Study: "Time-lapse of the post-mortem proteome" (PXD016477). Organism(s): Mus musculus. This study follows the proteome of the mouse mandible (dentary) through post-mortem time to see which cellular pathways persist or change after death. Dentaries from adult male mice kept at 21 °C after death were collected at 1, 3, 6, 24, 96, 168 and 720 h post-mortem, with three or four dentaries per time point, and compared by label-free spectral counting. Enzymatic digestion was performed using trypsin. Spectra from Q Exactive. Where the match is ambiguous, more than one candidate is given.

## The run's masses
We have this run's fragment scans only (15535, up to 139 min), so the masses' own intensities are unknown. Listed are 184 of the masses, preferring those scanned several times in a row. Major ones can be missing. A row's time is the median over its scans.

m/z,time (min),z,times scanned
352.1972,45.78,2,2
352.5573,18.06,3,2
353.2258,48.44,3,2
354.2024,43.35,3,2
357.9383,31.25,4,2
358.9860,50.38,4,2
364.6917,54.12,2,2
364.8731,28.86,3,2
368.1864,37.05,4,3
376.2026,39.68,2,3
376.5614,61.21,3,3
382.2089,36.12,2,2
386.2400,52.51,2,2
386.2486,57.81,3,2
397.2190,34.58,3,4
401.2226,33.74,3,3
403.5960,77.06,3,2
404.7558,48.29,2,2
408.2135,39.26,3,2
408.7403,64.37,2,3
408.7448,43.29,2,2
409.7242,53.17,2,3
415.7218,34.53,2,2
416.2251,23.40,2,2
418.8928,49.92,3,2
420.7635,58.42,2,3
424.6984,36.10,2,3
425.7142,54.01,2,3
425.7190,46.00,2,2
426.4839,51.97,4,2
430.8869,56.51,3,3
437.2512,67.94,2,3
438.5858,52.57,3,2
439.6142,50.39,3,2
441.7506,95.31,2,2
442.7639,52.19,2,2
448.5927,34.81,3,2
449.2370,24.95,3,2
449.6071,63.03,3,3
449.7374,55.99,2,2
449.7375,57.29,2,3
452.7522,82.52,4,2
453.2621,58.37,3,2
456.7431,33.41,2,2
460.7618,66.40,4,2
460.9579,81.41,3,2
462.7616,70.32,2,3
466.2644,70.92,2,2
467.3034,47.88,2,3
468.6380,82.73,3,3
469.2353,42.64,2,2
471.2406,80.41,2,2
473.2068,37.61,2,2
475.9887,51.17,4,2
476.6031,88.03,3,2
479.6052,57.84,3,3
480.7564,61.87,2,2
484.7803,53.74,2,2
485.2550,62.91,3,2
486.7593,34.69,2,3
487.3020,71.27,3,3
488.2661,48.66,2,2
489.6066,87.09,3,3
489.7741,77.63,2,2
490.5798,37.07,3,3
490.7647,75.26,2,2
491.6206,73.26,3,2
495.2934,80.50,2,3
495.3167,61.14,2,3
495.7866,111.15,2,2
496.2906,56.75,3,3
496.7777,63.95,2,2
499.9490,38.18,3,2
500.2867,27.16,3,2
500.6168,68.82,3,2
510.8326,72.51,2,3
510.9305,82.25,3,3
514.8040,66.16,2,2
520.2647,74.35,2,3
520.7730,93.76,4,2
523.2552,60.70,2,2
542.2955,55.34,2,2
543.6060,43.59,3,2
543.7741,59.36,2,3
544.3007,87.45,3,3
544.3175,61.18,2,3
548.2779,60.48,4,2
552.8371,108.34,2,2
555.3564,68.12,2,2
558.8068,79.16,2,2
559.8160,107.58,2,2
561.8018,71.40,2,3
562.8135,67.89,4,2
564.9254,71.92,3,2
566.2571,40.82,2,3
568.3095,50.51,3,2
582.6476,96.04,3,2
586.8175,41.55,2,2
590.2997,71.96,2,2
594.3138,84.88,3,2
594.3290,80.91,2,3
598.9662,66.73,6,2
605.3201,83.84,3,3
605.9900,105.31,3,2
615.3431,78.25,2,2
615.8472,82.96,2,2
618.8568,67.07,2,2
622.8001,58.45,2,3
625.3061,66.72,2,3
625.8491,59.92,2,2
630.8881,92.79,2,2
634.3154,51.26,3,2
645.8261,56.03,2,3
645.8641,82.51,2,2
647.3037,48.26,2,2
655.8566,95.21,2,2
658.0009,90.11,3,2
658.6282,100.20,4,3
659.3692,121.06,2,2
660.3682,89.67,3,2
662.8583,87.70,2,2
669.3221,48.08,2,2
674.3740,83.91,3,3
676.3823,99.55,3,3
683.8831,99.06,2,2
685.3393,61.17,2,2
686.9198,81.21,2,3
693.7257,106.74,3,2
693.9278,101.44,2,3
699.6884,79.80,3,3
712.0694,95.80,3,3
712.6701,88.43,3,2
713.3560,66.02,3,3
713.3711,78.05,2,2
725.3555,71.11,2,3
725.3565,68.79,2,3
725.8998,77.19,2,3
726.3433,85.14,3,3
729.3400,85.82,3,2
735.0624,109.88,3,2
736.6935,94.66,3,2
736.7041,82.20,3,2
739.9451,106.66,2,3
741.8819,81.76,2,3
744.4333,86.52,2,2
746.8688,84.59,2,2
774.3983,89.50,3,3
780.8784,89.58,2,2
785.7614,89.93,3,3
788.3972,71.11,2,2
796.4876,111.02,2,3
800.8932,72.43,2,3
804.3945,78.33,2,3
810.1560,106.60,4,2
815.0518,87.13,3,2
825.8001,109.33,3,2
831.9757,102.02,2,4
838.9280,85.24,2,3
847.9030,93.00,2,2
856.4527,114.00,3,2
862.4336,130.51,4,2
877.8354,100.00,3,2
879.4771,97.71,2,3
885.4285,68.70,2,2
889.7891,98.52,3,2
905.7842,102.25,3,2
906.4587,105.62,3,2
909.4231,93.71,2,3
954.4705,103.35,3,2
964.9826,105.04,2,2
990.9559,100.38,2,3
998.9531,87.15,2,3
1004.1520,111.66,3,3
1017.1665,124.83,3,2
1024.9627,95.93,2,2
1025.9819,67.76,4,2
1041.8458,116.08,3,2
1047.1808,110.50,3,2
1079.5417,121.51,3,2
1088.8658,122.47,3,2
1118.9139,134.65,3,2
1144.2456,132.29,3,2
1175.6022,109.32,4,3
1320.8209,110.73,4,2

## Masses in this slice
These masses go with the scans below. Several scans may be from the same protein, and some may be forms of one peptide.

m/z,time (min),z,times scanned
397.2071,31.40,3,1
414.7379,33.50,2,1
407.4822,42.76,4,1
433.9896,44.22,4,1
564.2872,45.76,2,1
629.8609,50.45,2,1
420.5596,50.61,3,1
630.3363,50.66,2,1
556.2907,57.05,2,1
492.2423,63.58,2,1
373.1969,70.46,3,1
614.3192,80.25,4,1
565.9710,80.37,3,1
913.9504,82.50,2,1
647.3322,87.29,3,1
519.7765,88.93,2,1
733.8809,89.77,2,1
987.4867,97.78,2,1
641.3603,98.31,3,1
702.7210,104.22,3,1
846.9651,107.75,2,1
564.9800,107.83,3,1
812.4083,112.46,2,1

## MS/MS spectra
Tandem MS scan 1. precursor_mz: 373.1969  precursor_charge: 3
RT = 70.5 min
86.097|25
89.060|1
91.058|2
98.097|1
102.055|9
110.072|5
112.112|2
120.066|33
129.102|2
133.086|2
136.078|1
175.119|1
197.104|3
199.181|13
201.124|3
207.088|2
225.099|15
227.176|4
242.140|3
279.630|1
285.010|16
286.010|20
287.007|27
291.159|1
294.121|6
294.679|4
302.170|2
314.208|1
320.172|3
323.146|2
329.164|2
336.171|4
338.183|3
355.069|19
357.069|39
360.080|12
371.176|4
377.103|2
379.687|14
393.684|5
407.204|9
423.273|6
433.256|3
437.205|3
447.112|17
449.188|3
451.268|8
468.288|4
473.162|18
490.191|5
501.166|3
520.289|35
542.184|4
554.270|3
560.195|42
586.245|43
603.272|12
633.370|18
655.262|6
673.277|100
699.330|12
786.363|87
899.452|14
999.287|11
Proposed sequence: unassigned

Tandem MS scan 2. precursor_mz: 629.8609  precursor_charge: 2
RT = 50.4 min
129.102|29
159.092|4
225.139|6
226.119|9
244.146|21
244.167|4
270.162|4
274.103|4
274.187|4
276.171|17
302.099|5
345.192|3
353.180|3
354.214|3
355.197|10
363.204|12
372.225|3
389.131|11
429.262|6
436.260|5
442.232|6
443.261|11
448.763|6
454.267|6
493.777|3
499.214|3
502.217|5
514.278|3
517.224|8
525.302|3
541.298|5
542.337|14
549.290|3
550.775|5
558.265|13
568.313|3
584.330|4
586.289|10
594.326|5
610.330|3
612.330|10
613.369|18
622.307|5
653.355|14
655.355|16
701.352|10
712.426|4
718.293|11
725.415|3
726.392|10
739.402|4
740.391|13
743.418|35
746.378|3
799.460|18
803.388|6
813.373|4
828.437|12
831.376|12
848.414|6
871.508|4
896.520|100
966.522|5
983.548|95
Proposed sequence: FKSPSVAVAQPK
Conf.: very strong
Other candidates: none found
Protein: Electrogenic aspartate/glutamate antiporter SLC25A12, mitochondrial (Slc25a12, Q8BH59)
Fragment matches: y2 at 244.167, y3 at 372.225, y4 at 443.261, y5 at 542.337, y6 at 613.369, y7 at 712.426, y8 at 799.460, y9 at 896.520, y9 2+ at 448.763, y10 at 983.548, b2 at 276.171, b3 at 363.204, y1-H2O at 129.102, y3-H2O at 354.214, y3-NH3 at 355.197, y5-NH3 at 525.302, y10-NH3 at 966.522, b3-H2O at 345.192, internal QP at 226.119, internal PSVAV at 454.267

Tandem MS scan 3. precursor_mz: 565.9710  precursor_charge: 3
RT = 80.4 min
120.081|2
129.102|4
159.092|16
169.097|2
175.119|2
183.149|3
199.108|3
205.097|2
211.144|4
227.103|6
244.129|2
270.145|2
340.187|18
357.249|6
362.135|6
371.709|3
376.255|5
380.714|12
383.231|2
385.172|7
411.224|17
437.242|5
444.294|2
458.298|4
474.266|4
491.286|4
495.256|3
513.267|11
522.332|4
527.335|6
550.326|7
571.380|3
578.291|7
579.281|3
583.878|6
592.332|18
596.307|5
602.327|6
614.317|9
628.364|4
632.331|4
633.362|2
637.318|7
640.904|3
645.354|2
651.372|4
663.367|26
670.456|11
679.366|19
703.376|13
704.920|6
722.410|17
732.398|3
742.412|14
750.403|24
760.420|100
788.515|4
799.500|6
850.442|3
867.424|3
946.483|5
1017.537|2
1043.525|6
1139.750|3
Proposed sequence: PELPLEAWPATDKTK
Conf.: very strong
Other candidates: none found
Protein: Amelogenin, X isoform (Amelx, P63277)
Fragment matches: y3 at 376.255, y4 at 491.286, y5 at 592.332, y6 at 663.367, y7 at 760.420, y7 2+ at 380.714, y9 at 1017.537, b2 at 227.103, b3 at 340.187, b4 at 437.242, b5 at 550.326, b6 at 679.366, b7 at 750.403, y1-H2O at 129.102, y6-H2O at 645.354, y7-H2O at 742.412, y7-H2O 2+ at 371.709, b7-H2O at 732.398, a2 at 199.108, a5 at 522.332, a6 at 651.372, a7 at 722.410, internal PA at 169.097, internal LP-CO at 183.149, internal LP at 211.144, internal DK at 244.129, internal PAT at 270.145, internal PATD at 385.172, internal PLEA at 411.224, internal PATDK at 513.267, internal PATDKT at 614.317, immonium W at 159.092

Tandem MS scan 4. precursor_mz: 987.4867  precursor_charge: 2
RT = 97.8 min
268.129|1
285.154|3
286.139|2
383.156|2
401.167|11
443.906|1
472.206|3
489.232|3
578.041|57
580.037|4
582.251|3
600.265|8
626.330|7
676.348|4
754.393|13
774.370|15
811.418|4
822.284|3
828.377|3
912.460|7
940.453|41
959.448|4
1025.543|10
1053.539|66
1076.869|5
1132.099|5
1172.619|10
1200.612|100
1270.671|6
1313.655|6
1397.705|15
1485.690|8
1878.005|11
Proposed sequence: FLLDHQGELFPSTDAQGV
Conf.: strong
Other candidates: none found
Protein: Rho GTPase-activating protein 1 (Arhgap1, Q5FWK3)
Fragment matches: y5 at 489.232, y8 at 774.370, y14 at 1485.690, b5 at 626.330, b6 at 754.393, b7 at 811.418, b8 at 940.453, b9 at 1053.539, b10 at 1200.612, y3-H2O at 285.154, y3-NH3 at 286.139, y5-NH3 at 472.206, a8 at 912.460, a9 at 1025.543, a10 at 1172.619, internal PSTD at 401.167, internal PSTDAQ at 600.265

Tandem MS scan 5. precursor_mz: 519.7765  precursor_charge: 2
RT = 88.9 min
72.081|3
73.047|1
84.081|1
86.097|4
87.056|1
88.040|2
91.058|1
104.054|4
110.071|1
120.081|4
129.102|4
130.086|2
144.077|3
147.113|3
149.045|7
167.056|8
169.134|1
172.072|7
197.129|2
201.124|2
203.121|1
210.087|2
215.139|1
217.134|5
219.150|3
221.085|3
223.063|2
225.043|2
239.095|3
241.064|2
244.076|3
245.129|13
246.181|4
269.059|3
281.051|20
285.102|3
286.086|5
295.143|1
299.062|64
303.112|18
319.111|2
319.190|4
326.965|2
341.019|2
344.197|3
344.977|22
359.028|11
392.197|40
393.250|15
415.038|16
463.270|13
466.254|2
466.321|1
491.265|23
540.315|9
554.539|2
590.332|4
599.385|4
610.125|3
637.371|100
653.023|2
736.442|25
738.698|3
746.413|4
Proposed sequence: NGMVPFFVK
Conf.: very strong
Other candidates: none found
Protein: Cysteine-rich secretory protein LCCL domain-containing 2 (Crispld2, Q8BZQ2)
Fragment matches: y1 at 147.113, y2 at 246.181, y3 at 393.250, y4 at 540.315, y5 at 637.371, y5 2+ at 319.190, y6 at 736.442, b2 at 172.072, b3 at 303.112, y1-H2O at 129.102, y1-NH3 at 130.086, b3-H2O at 285.102, b3-NH3 at 286.086, a1 at 87.056, a2 at 144.077, internal VPF at 344.197, internal PFF at 392.197, internal VPFF at 491.265, immonium V at 72.081, immonium K-NH3 at 84.081, immonium M at 104.054, immonium F at 120.081

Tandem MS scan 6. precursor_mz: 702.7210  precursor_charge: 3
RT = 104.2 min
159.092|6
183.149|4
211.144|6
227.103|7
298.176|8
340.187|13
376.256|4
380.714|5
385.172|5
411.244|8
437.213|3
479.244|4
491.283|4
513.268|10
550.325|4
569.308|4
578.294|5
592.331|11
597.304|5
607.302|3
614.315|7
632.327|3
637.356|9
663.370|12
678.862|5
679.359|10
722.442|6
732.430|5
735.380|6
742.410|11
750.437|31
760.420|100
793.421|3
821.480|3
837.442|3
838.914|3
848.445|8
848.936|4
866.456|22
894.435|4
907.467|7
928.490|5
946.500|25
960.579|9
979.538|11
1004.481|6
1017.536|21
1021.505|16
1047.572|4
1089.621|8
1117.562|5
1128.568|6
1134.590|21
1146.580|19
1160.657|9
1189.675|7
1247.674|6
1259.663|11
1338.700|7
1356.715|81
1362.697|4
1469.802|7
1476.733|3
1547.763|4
Compared with scan 3, this peptide measures about 410.25 Da heavier. The peaks in common include scan 3's y3, y4, y5, y6, y7, y7 2+ and y9. Shifted by that mass: that scan's b2 to 637.356 (b6 here), b3 to 750.437 (b7 here), b5 to 960.579 (b9 here), b6 to 1089.621 (b10 here), b7 to 1160.657 (b11 here).
Proposed sequence: SPILPELPLEAWPATDKTK
Conf.: very strong
Other candidates: none found
Protein: Amelogenin, X isoform (Amelx, P63277)
Fragment matches: y3 at 376.256, y4 at 491.283, y5 at 592.331, y6 at 663.370, y7 at 760.420, y7 2+ at 380.714, y8 at 946.500, y9 at 1017.536, y10 at 1146.580, y11 at 1259.663, y12 at 1356.715, y12 2+ at 678.862, y13 at 1469.802, y15 2+ at 848.445, b3 at 298.176, b6 at 637.356, b7 at 750.437, b9 at 960.579, b10 at 1089.621, b11 at 1160.657, y7-H2O at 742.410, y8-H2O at 928.490, y10-H2O at 1128.568, y12-H2O at 1338.700, b7-H2O at 732.430, a7 at 722.442, internal PI-CO at 183.149, internal PI at 211.144, internal PE at 227.103, internal LPE at 340.187, internal PATD at 385.172, internal PATDK at 513.268, internal PILPE at 550.325, internal PLEAW at 597.304, internal PATDKT at 614.315, immonium W at 159.092

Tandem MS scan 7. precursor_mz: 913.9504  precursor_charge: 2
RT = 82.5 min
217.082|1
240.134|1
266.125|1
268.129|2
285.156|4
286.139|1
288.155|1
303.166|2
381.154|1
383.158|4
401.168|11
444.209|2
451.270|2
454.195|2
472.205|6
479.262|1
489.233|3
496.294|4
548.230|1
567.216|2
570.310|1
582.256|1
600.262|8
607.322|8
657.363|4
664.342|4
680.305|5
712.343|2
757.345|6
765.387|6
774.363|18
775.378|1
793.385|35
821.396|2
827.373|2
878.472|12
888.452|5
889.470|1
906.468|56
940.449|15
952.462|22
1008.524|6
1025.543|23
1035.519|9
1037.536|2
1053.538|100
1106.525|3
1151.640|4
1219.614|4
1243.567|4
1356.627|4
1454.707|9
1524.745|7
Against scan 4, this peptide measures about 147.07 Da lighter. Recurring here: scan 4's y5 and y8. Moved by the same mass: that scan's b5 to 479.262 (b4 here), b6 to 607.322 (b5 here), b7 to 664.342 (b6 here), b8 to 793.385 (b7 here), b9 to 906.468 (b8 here).
Proposed sequence: LLDHQGELFPSTDAQGV
Conf.: very strong
Other candidates: none found
Protein: Rho GTPase-activating protein 1 (Arhgap1, Q5FWK3)
Fragment matches: y3 at 303.166, y5 at 489.233, y8 at 774.363, b4 at 479.262, b5 at 607.322, b6 at 664.342, b7 at 793.385, b8 at 906.468, b9 at 1053.538, b14 at 1524.745, y3-H2O at 285.156, y3-NH3 at 286.139, y5-NH3 at 472.205, y8-NH3 at 757.345, b7-H2O at 775.378, b8-H2O at 888.452, b9-H2O at 1035.519, b11-H2O at 1219.614, a4 at 451.270, a7 at 765.387, a8 at 878.472, a9 at 1025.543, internal TD at 217.082, internal HQ at 266.125, internal DHQ at 381.154, internal PSTD at 401.168, internal PSTDAQ at 600.262

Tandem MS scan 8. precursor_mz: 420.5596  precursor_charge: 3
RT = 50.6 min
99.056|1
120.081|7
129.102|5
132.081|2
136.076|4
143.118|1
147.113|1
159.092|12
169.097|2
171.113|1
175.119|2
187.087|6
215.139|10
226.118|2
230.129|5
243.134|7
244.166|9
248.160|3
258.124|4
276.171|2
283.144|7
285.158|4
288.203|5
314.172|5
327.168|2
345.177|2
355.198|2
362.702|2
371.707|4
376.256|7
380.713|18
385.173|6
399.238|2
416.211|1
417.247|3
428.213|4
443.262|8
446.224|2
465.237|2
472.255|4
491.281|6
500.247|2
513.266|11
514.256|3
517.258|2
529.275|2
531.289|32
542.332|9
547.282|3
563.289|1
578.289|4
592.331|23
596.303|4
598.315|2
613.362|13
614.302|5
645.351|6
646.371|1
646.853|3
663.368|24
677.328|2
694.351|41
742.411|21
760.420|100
Relative to scan 3, the neutral mass is about 436.23 Da lighter. The peaks in common include that scan's y3, y4, y5, y6, y7 and y7 2+. Moved by the same mass: that scan's b6 to 243.134 (b2 here), b7 to 314.172 (b3 here).
Proposed sequence: LEAWPATDKTK
Conf.: very strong
Other candidates: none found
Protein: Amelogenin, X isoform (Amelx, P63277)
Fragment matches: y1 at 147.113, y2 at 248.160, y3 at 376.256, y4 at 491.281, y5 at 592.331, y6 at 663.368, y7 at 760.420, y7 2+ at 380.713, b2 at 243.134, b3 at 314.172, b4 at 500.247, y1-H2O at 129.102, y6-H2O at 645.351, y7-H2O at 742.411, y7-H2O 2+ at 371.707, y8-NH3 2+ at 465.237, a2 at 215.139, a4 at 472.255, internal PA at 169.097, internal AW-CO at 230.129, internal AW at 258.124, internal TDK-H2O at 327.168, internal TDK at 345.177, internal PATD at 385.173, internal ATDK at 416.211, internal TDKT at 446.224, internal PATDK at 513.266, immonium W at 159.092

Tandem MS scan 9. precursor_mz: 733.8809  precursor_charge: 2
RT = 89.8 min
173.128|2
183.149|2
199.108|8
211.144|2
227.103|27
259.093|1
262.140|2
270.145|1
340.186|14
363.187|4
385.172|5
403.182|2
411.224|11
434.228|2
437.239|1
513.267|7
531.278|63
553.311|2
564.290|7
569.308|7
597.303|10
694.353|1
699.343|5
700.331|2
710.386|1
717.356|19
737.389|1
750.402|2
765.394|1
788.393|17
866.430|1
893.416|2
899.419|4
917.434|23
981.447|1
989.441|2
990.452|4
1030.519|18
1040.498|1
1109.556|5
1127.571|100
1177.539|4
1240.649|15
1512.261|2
Against scan 3, this peptide measures about 229.14 Da lighter. The peaks in common include scan 3's b2, b3, b4 and b7. Moved by the same mass: that scan's y4 to 262.140 (y2 here), y5 to 363.187 (y3 here), y6 to 434.228 (y4 here), y7 to 531.278 (y5 here), y9 to 788.393 (y7 here).
Proposed sequence: PELPLEAWPATDK
Conf.: very strong
Other candidates: none found
Protein: Amelogenin, X isoform (Amelx, P63277)
Fragment matches: y2 at 262.140, y3 at 363.187, y4 at 434.228, y5 at 531.278, y6 at 717.356, y7 at 788.393, y8 at 917.434, y9 at 1030.519, y10 at 1127.571, y10 2+ at 564.290, y11 at 1240.649, b2 at 227.103, b3 at 340.186, b4 at 437.239, b7 at 750.402, y5-H2O at 513.267, y6-H2O at 699.343, y6-NH3 at 700.331, y8-H2O at 899.419, y10-H2O at 1109.556, a2 at 199.108, internal LP-CO at 183.149, internal LP at 211.144, internal PAT at 270.145, internal PATD at 385.172, internal PLEA at 411.224, internal PLEAW at 597.303, internal PLEAWP at 694.353

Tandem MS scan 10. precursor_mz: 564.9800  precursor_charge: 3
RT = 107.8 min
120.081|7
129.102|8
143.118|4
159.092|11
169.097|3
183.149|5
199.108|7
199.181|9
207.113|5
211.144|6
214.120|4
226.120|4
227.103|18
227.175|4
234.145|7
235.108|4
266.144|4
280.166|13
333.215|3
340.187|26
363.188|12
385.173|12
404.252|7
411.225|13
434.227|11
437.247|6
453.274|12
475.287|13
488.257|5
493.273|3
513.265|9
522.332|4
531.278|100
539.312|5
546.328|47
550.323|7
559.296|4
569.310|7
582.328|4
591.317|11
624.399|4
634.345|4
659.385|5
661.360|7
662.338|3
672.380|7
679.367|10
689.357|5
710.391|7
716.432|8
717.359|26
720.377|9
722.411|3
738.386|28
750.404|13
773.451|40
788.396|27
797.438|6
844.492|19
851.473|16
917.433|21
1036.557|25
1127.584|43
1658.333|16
Relative to scan 9, this peptide measures about 226.17 Da heavier. Shared peaks include that scan's y3, y4, y5, y6, y7, y8 and y10. Moved by the same mass: scan 9's b2 to 453.274 (b4 here).
Proposed sequence: ILPELPLEAWPATDK
Conf.: very strong
Other candidates: none found
Protein: Amelogenin, X isoform (Amelx, P63277)
Fragment matches: y3 at 363.188, y4 at 434.227, y5 at 531.278, y5 2+ at 266.144, y6 at 717.359, y7 at 788.396, y8 at 917.433, y10 at 1127.584, b2 at 227.175, b4 at 453.274, y1-H2O at 129.102, y5-H2O at 513.265, a2 at 199.181, parent-NH3 3+ at 559.296, internal LPE at 340.187, internal PATD at 385.173, internal PLEA at 411.225, internal PELPL at 550.323, internal PELPLE at 679.367, immonium W at 159.092

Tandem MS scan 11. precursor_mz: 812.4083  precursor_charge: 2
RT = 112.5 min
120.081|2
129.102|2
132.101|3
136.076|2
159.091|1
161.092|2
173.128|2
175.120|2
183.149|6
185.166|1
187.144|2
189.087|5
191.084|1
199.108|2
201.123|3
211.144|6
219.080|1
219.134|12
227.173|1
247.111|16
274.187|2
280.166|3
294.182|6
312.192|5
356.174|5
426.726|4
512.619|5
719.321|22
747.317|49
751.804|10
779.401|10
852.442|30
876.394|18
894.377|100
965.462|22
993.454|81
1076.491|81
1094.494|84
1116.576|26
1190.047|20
Proposed sequence: MSLDYHFVTPLTSL
Conf.: very strong
Other candidates: none found
Protein: Inter-alpha-trypsin inhibitor heavy chain H1 (Itih1, Q61702)
Fragment matches: y1 at 132.101, y2 at 219.134, b2 at 219.080, b6 at 747.317, b7 at 894.377, b8 at 993.454, b9 at 1094.494, y2-H2O at 201.123, b9-H2O at 1076.491, a2 at 191.084, a6 at 719.321, a8 at 965.462, internal TS-CO at 161.092, internal PL-CO at 183.149, internal TS at 189.087, internal TP at 199.108, internal PL at 211.144, internal TPL-H2O at 294.182, internal TPL at 312.192, immonium F at 120.081, immonium Y at 136.076

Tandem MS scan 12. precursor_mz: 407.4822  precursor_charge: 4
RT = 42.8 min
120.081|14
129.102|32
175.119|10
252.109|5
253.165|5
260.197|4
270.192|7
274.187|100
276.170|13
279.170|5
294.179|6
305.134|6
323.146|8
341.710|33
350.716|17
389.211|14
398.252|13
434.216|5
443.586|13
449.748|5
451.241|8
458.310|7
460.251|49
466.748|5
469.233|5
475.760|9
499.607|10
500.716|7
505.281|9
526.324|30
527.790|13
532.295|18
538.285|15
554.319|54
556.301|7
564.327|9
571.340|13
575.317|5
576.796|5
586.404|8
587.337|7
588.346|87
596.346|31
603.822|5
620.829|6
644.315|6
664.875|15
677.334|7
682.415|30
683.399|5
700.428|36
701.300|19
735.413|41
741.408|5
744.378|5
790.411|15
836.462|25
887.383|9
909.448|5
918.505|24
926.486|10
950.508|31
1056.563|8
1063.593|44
Proposed sequence: IANHKLNTFKADVR
Conf.: very strong
Other candidates: none found
Protein: Inter-alpha-trypsin inhibitor heavy chain H1 (Itih1, Q61702)
Fragment matches: y1 at 175.119, y2 at 274.187, y3 at 389.211, y4 at 460.251, y5 at 588.346, y6 at 735.413, y7 at 836.462, y8 at 950.508, y8 2+ at 475.760, y9 at 1063.593, y9 2+ at 532.295, y10 2+ at 596.346, y11 2+ at 664.875, y11 3+ at 443.586, y13 3+ at 505.281, b5 at 564.327, y8-H2O 2+ at 466.748, y10-H2O 2+ at 587.337, internal NH at 252.109, internal FK at 276.170, internal ANH at 323.146, internal ANHK at 451.241, immonium F at 120.081

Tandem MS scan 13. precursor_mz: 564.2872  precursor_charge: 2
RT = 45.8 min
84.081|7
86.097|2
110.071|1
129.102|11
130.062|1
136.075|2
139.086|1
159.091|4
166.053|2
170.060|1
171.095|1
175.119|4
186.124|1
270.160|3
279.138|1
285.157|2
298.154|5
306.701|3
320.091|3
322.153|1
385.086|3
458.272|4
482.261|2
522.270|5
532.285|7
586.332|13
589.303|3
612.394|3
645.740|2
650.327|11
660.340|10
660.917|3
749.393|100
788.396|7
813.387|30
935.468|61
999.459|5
Proposed sequence: KWYQSM[Oxidation]IR
Conf.: very strong
Other candidates: none found
Protein: Amelogenin, X isoform (Amelx, P63277)
Fragment matches: y1 at 175.119, y4 at 522.270, y5 at 650.327, y6 at 813.387, y7 at 999.459, y4-CH4SO at 458.272, y5-CH4SO at 586.332, y6-CH4SO at 749.393, y7-CH4SO at 935.468, b2-NH3 at 298.154, parent-CH4SO 2+ at 532.285, immonium K-NH3 at 84.081, immonium L/I at 86.097, immonium Y at 136.075, immonium W at 159.091

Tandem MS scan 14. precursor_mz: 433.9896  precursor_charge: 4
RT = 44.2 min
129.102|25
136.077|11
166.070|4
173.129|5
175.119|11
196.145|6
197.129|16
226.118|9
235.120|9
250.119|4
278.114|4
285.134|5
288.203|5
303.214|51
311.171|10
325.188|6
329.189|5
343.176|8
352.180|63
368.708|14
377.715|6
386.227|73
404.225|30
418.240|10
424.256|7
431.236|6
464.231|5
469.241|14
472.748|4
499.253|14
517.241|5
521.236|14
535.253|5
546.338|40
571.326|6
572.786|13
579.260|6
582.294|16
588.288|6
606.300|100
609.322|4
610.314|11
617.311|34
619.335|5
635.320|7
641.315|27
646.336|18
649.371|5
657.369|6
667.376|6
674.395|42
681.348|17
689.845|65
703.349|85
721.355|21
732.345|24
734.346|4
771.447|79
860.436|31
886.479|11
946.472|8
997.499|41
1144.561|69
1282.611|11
Proposed sequence: ILKPHFHKDWQQR
Conf.: very strong
Other candidates: none found
Protein: Large ribosomal subunit protein eL13 (Rpl13, P47963)
Fragment matches: y1 at 175.119, y3 at 431.236, y4 at 617.311, y5 at 732.345, y6 at 860.436, y7 at 997.499, y7 2+ at 499.253, y8 at 1144.561, y8 2+ at 572.786, y9 2+ at 641.315, y10 2+ at 689.845, b5 3+ at 197.129

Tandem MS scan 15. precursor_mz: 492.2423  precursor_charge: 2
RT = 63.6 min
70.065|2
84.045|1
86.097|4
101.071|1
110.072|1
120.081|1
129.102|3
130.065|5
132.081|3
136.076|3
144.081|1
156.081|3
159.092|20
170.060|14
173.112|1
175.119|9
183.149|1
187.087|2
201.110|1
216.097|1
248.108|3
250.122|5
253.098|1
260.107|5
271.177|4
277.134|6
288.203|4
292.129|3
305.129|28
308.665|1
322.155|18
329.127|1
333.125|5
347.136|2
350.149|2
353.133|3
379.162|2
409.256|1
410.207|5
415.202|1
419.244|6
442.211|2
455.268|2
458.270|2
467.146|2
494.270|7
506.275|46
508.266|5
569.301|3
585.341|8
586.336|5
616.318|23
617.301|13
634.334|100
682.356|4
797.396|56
Proposed sequence: WYQSMIR
Conf.: very strong
Other candidates: none found
Protein: Amelogenin, X isoform (Amelx, P63277)
Fragment matches: y1 at 175.119, y2 at 288.203, y3 at 419.244, y4 at 506.275, y5 at 634.334, y6 at 797.396, b2 at 350.149, y2-NH3 at 271.177, y5-H2O at 616.318, y5-NH3 at 617.301, y5-H2O 2+ at 308.665, a2 at 322.155, internal QS at 216.097, internal YQ at 292.129, internal QSM-H2O at 329.127, internal QSM at 347.136, internal YQS at 379.162, immonium Q-NH3 at 84.045, immonium L/I at 86.097, immonium Q at 101.071, immonium Y at 136.076, immonium W at 159.092

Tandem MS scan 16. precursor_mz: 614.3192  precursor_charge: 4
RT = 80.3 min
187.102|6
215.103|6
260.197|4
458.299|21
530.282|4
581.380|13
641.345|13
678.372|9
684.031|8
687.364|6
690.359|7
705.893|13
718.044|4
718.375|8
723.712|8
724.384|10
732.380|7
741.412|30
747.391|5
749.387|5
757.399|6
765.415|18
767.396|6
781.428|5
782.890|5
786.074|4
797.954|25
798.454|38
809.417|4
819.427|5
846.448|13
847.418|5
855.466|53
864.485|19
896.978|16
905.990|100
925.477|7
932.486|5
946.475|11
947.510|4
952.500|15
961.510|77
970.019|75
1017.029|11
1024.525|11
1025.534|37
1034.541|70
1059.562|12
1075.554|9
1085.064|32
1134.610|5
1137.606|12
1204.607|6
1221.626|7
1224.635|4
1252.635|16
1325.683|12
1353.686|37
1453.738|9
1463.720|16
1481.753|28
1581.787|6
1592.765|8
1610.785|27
Proposed sequence: VDATEQTDLAKRFDVSGYPTLK
Conf.: very strong
Other candidates: none found
Protein: Protein disulfide-isomerase A4 (Pdia4, P08003)
Fragment matches: y2 at 260.197, y4 at 458.299, y7 at 765.415, y8 at 864.485, y12 2+ at 705.893, y13 2+ at 741.412, y14 2+ at 797.954, y15 2+ at 855.466, y16 2+ at 905.990, y17 2+ at 970.019, y18 2+ at 1034.541, y19 2+ at 1085.064, y19 3+ at 723.712, y20 3+ at 747.391, b2 at 215.103, y16-H2O 2+ at 896.978, y18-H2O 2+ at 1025.534, y14 2+ isotope at 798.454

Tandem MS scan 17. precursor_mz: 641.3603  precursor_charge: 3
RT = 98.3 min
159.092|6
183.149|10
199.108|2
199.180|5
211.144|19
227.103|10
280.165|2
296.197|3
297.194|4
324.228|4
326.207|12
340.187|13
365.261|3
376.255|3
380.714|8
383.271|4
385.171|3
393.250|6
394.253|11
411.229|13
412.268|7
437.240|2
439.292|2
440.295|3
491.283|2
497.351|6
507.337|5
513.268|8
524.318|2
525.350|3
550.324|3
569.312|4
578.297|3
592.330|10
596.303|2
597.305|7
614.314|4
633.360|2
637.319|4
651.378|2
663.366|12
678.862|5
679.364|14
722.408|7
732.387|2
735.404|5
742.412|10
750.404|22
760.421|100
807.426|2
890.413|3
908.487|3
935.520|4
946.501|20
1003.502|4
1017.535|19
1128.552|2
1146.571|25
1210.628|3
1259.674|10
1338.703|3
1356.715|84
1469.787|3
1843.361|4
Relative to scan 6, the neutral mass is about 184.08 Da lighter. The peaks in common include that scan's y7, y7 2+, y8, y9, y10, y11, y12 and y12 2+.
Proposed sequence: ILPELPLEAWPATDKTK
Conf.: strong
Other candidates: none found
Protein: Amelogenin, X isoform (Amelx, P63277)
Fragment matches: y3 at 376.255, y4 at 491.283, y5 at 592.330, y6 at 663.366, y7 at 760.421, y7 2+ at 380.714, y8 at 946.501, y9 at 1017.535, y10 at 1146.571, y11 at 1259.674, y12 at 1356.715, y12 2+ at 678.862, y13 2+ at 735.404, b3 at 324.228, y7-H2O at 742.412, y12-H2O at 1338.703, a2 at 199.180, internal LP-CO at 183.149, internal PE-CO at 199.108, internal LP at 211.144, internal PE at 227.103, internal LPE at 340.187, internal PATD at 385.171, internal PELP at 437.240, internal PATDK at 513.268, internal PELPL at 550.324, internal PLEAW at 597.305, internal PATDKT at 614.314, internal PELPLE at 679.364, immonium W at 159.092

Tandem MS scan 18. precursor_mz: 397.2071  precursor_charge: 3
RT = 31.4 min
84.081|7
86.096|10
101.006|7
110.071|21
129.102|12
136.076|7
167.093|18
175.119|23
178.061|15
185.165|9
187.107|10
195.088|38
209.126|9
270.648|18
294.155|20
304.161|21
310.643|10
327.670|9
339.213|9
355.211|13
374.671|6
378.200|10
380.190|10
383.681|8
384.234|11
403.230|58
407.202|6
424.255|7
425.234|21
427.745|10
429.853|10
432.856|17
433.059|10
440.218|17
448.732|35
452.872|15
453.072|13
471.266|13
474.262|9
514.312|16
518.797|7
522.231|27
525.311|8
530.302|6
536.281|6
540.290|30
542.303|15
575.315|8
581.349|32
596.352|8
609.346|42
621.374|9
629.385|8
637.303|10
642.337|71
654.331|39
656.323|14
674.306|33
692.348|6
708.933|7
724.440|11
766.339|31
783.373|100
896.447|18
Proposed sequence: GHVLENHVER
Conf.: very strong
Other candidates: none found
Protein: Inter-alpha-trypsin inhibitor heavy chain H1 (Itih1, Q61702)
Fragment matches: y1 at 175.119, y2 at 304.161, y3 at 403.230, y4 at 540.290, y4 2+ at 270.648, y5 at 654.331, y5 2+ at 327.670, y6 at 783.373, y7 2+ at 448.732, y9 3+ at 378.200, b2 at 195.088, b3 at 294.155, b5 at 536.281, y5-NH3 at 637.303, y6-NH3 2+ at 383.681, y7-NH3 2+ at 440.218, a2 at 167.093, immonium L/I at 86.096, immonium H at 110.071

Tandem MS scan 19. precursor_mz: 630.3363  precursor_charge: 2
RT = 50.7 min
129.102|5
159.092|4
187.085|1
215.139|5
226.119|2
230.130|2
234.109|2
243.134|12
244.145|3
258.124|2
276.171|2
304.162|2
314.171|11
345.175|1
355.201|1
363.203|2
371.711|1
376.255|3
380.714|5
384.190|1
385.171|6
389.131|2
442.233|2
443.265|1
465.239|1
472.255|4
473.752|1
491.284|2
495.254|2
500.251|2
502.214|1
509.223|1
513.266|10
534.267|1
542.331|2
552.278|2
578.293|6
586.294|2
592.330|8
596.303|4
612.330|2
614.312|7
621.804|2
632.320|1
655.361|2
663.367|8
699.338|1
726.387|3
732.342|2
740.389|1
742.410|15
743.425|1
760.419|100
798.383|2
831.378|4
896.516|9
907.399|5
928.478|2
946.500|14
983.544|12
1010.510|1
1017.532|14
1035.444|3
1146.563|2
The same neutral mass as scan 8, in a different charge state and at about the same time. The peaks in common include that scan's b3, b4, y3, y4, y5, y6, y7 and y7 2+.
Proposed sequence: LEAWPATDKTK
Conf.: very strong
Other candidates: none found
Protein: Amelogenin, X isoform (Amelx, P63277)
Fragment matches: y3 at 376.255, y4 at 491.284, y5 at 592.330, y6 at 663.367, y7 at 760.419, y7 2+ at 380.714, y8 at 946.500, y8 2+ at 473.752, y9 at 1017.532, b2 at 243.134, b3 at 314.171, b4 at 500.251, y1-H2O at 129.102, y7-H2O at 742.410, y7-H2O 2+ at 371.711, y8-NH3 2+ at 465.239, a2 at 215.139, a4 at 472.255, internal AW-CO at 230.130, internal AW at 258.124, internal TDK at 345.175, internal PATD at 385.171, internal PATDK at 513.266, internal PATDKT at 614.312, immonium W at 159.092

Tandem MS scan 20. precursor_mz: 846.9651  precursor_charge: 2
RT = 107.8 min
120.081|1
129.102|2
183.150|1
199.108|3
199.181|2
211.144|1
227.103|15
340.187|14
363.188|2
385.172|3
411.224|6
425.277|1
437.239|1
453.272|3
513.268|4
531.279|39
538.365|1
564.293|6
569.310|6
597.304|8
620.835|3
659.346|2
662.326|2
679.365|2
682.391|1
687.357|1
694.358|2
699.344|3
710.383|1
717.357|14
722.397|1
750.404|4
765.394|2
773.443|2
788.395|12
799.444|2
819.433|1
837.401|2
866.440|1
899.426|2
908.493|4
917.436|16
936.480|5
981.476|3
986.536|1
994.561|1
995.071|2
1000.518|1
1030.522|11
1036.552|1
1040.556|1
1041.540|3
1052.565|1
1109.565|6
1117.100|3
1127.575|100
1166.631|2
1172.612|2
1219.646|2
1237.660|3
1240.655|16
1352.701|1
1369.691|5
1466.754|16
Same neutral mass as scan 10, at another charge and at about the same time. Recurring here: that scan's b4, y3, y5, y6, y7, y8 and y10.
Proposed sequence: ILPELPLEAWPATDK
Conf.: very strong
Other candidates: none found
Protein: Amelogenin, X isoform (Amelx, P63277)
Fragment matches: y3 at 363.188, y5 at 531.279, y6 at 717.357, y7 at 788.395, y8 at 917.436, y9 at 1030.522, y10 at 1127.575, y10 2+ at 564.293, y11 at 1240.655, y11 2+ at 620.835, y12 at 1369.691, y13 at 1466.754, b4 at 453.272, y1-H2O at 129.102, y5-H2O at 513.268, y6-H2O at 699.344, y8-H2O at 899.426, y10-H2O at 1109.565, a2 at 199.181, a4 at 425.277, internal LP-CO at 183.150, internal PE-CO at 199.108, internal LP at 211.144, internal PE at 227.103, internal LPE at 340.187, internal PATD at 385.172, internal PLEA at 411.224, internal PELP at 437.239, internal PLEAW at 597.304, internal PELPLE at 679.365, internal PLEAWP at 694.358

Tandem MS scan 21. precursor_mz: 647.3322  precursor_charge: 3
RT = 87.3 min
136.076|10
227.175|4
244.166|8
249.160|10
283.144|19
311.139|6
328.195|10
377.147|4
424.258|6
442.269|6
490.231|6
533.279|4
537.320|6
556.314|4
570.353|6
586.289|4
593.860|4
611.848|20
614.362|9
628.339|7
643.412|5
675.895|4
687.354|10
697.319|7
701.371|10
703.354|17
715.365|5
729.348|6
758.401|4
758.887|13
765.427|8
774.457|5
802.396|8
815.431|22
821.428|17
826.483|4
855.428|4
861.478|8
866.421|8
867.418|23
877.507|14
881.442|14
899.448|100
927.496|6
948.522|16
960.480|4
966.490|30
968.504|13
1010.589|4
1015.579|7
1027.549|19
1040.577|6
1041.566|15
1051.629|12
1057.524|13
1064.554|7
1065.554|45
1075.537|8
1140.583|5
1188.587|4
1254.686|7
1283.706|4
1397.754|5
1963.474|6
Proposed sequence: FYIDFGGLKPSGSEPTPK
Conf.: very strong
Other candidates: none found
Protein: Electrogenic aspartate/glutamate antiporter SLC25A12, mitochondrial (Slc25a12, Q8BH59)
Fragment matches: y2 at 244.166, y4 at 442.269, y7 at 715.365, y8 at 802.396, y9 at 899.448, y10 at 1027.549, y13 at 1254.686, y14 2+ at 701.371, y15 2+ at 758.887, y16 2+ at 815.431, b2 at 311.139, y4-H2O at 424.258, y9-H2O at 881.442, a2 at 283.144, internal DFGG at 377.147, immonium Y at 136.076

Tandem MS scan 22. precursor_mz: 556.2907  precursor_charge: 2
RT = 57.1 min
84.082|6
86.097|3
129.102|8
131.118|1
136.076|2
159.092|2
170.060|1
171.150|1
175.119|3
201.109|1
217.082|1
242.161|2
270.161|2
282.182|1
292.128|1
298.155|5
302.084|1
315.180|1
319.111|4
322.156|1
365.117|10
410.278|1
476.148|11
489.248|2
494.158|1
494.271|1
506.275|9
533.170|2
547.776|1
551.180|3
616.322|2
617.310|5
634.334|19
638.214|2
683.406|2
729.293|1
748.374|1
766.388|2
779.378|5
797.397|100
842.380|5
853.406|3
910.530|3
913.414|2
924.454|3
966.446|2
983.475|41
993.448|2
Compared with scan 13, this peptide measures about 15.99 Da lighter. The peaks in common include that scan's y1. Moved by the same mass: that scan's y4 to 506.275, y5 to 634.334, y6 to 797.397, y7 to 983.475.
Proposed sequence: KWYQSMIR
Conf.: very strong
Other candidates: none found
Protein: Amelogenin, X isoform (Amelx, P63277)
Fragment matches: y1 at 175.119, y4 at 506.275, y5 at 634.334, y6 at 797.397, y7 at 983.475, b2 at 315.180, y4-NH3 at 489.248, y5-H2O at 616.322, y5-NH3 at 617.310, y7-NH3 at 966.446, b2-NH3 at 298.155, parent-NH3 2+ at 547.776, internal YQ at 292.128, immonium K-NH3 at 84.082, immonium L/I at 86.097, immonium Y at 136.076, immonium W at 159.092

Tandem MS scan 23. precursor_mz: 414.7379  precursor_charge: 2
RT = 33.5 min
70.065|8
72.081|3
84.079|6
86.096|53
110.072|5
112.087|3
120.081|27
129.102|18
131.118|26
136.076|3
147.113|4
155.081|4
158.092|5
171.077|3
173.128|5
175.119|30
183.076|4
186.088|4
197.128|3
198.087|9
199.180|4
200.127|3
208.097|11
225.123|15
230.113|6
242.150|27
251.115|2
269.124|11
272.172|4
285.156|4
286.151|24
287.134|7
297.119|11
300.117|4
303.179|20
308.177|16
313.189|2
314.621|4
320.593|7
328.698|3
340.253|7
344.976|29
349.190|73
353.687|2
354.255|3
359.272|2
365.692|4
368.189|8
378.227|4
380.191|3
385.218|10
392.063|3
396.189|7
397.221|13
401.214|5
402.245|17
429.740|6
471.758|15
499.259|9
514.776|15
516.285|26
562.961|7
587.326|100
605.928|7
Proposed sequence: LQANVQR
Conf.: very strong
Other candidates: none found
Protein: Large ribosomal subunit protein eL13 (Rpl13, P47963)
Fragment matches: y1 at 175.119, y2 at 303.179, y3 at 402.245, y4 at 516.285, y5 at 587.326, b2 at 242.150, b3 at 313.189, y1-NH3 at 158.092, y2-NH3 at 286.151, y3-NH3 at 385.218, y4-NH3 at 499.259, b2-NH3 at 225.123, internal AN at 186.088, internal ANV at 285.156, immonium V at 72.081, immonium L/I at 86.096, immonium R-NH3 at 112.087

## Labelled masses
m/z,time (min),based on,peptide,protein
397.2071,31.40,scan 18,GHVLENHVER,Itih1
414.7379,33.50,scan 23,LQANVQR,Rpl13
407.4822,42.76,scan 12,IANHKLNTFKADVR,Itih1
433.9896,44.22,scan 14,ILKPHFHKDWQQR,Rpl13
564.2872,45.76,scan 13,KWYQSM[Oxidation]IR,Amelx
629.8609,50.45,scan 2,FKSPSVAVAQPK,Slc25a12
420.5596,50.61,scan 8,LEAWPATDKTK,Amelx
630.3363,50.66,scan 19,LEAWPATDKTK,Amelx
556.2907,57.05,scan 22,KWYQSMIR,Amelx
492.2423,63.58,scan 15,WYQSMIR,Amelx
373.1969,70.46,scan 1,not assigned,-
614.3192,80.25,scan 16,VDATEQTDLAKRFDVSGYPTLK,Pdia4
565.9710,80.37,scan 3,PELPLEAWPATDKTK,Amelx
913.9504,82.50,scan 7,LLDHQGELFPSTDAQGV,Arhgap1
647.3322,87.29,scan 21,FYIDFGGLKPSGSEPTPK,Slc25a12
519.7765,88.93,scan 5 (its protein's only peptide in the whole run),NGMVPFFVK,Crispld2 (rests on one peptide)
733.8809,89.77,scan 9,PELPLEAWPATDK,Amelx
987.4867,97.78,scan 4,FLLDHQGELFPSTDAQGV,Arhgap1
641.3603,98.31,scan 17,ILPELPLEAWPATDKTK,Amelx
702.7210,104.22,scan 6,SPILPELPLEAWPATDKTK,Amelx
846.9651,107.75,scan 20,ILPELPLEAWPATDK,Amelx
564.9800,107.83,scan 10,ILPELPLEAWPATDK,Amelx
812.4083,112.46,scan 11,MSLDYHFVTPLTSL,Itih1

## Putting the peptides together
- Scans 2 and 21: 2 peptides of Electrogenic aspartate/glutamate antiporter SLC25A12, mitochondrial (Slc25a12, Q8BH59). These scans cover residues 605-622 and 660-671 of its 677 residues.
- Scans 3, 6, 8, 9, 10, 13, 15, 17, 19, 20 and 22: 8 peptides of Amelogenin, X isoform (Amelx, P63277). These scans cover residues 54-61 and 187-205 of its 210 residues.
- Scans 4 and 7: 2 peptides of Rho GTPase-activating protein 1 (Arhgap1, Q5FWK3). These scans cover residues 422-439 of its 439 residues.
- Scans 11, 12 and 18: 3 peptides of Inter-alpha-trypsin inhibitor heavy chain H1 (Itih1, Q61702). These scans cover residues 512-525, 552-561 and 593-606 of its 907 residues.
- Scans 14 and 23: 2 peptides of Large ribosomal subunit protein eL13 (Rpl13, P47963). These scans cover residues 9-21 and 110-116 of its 211 residues.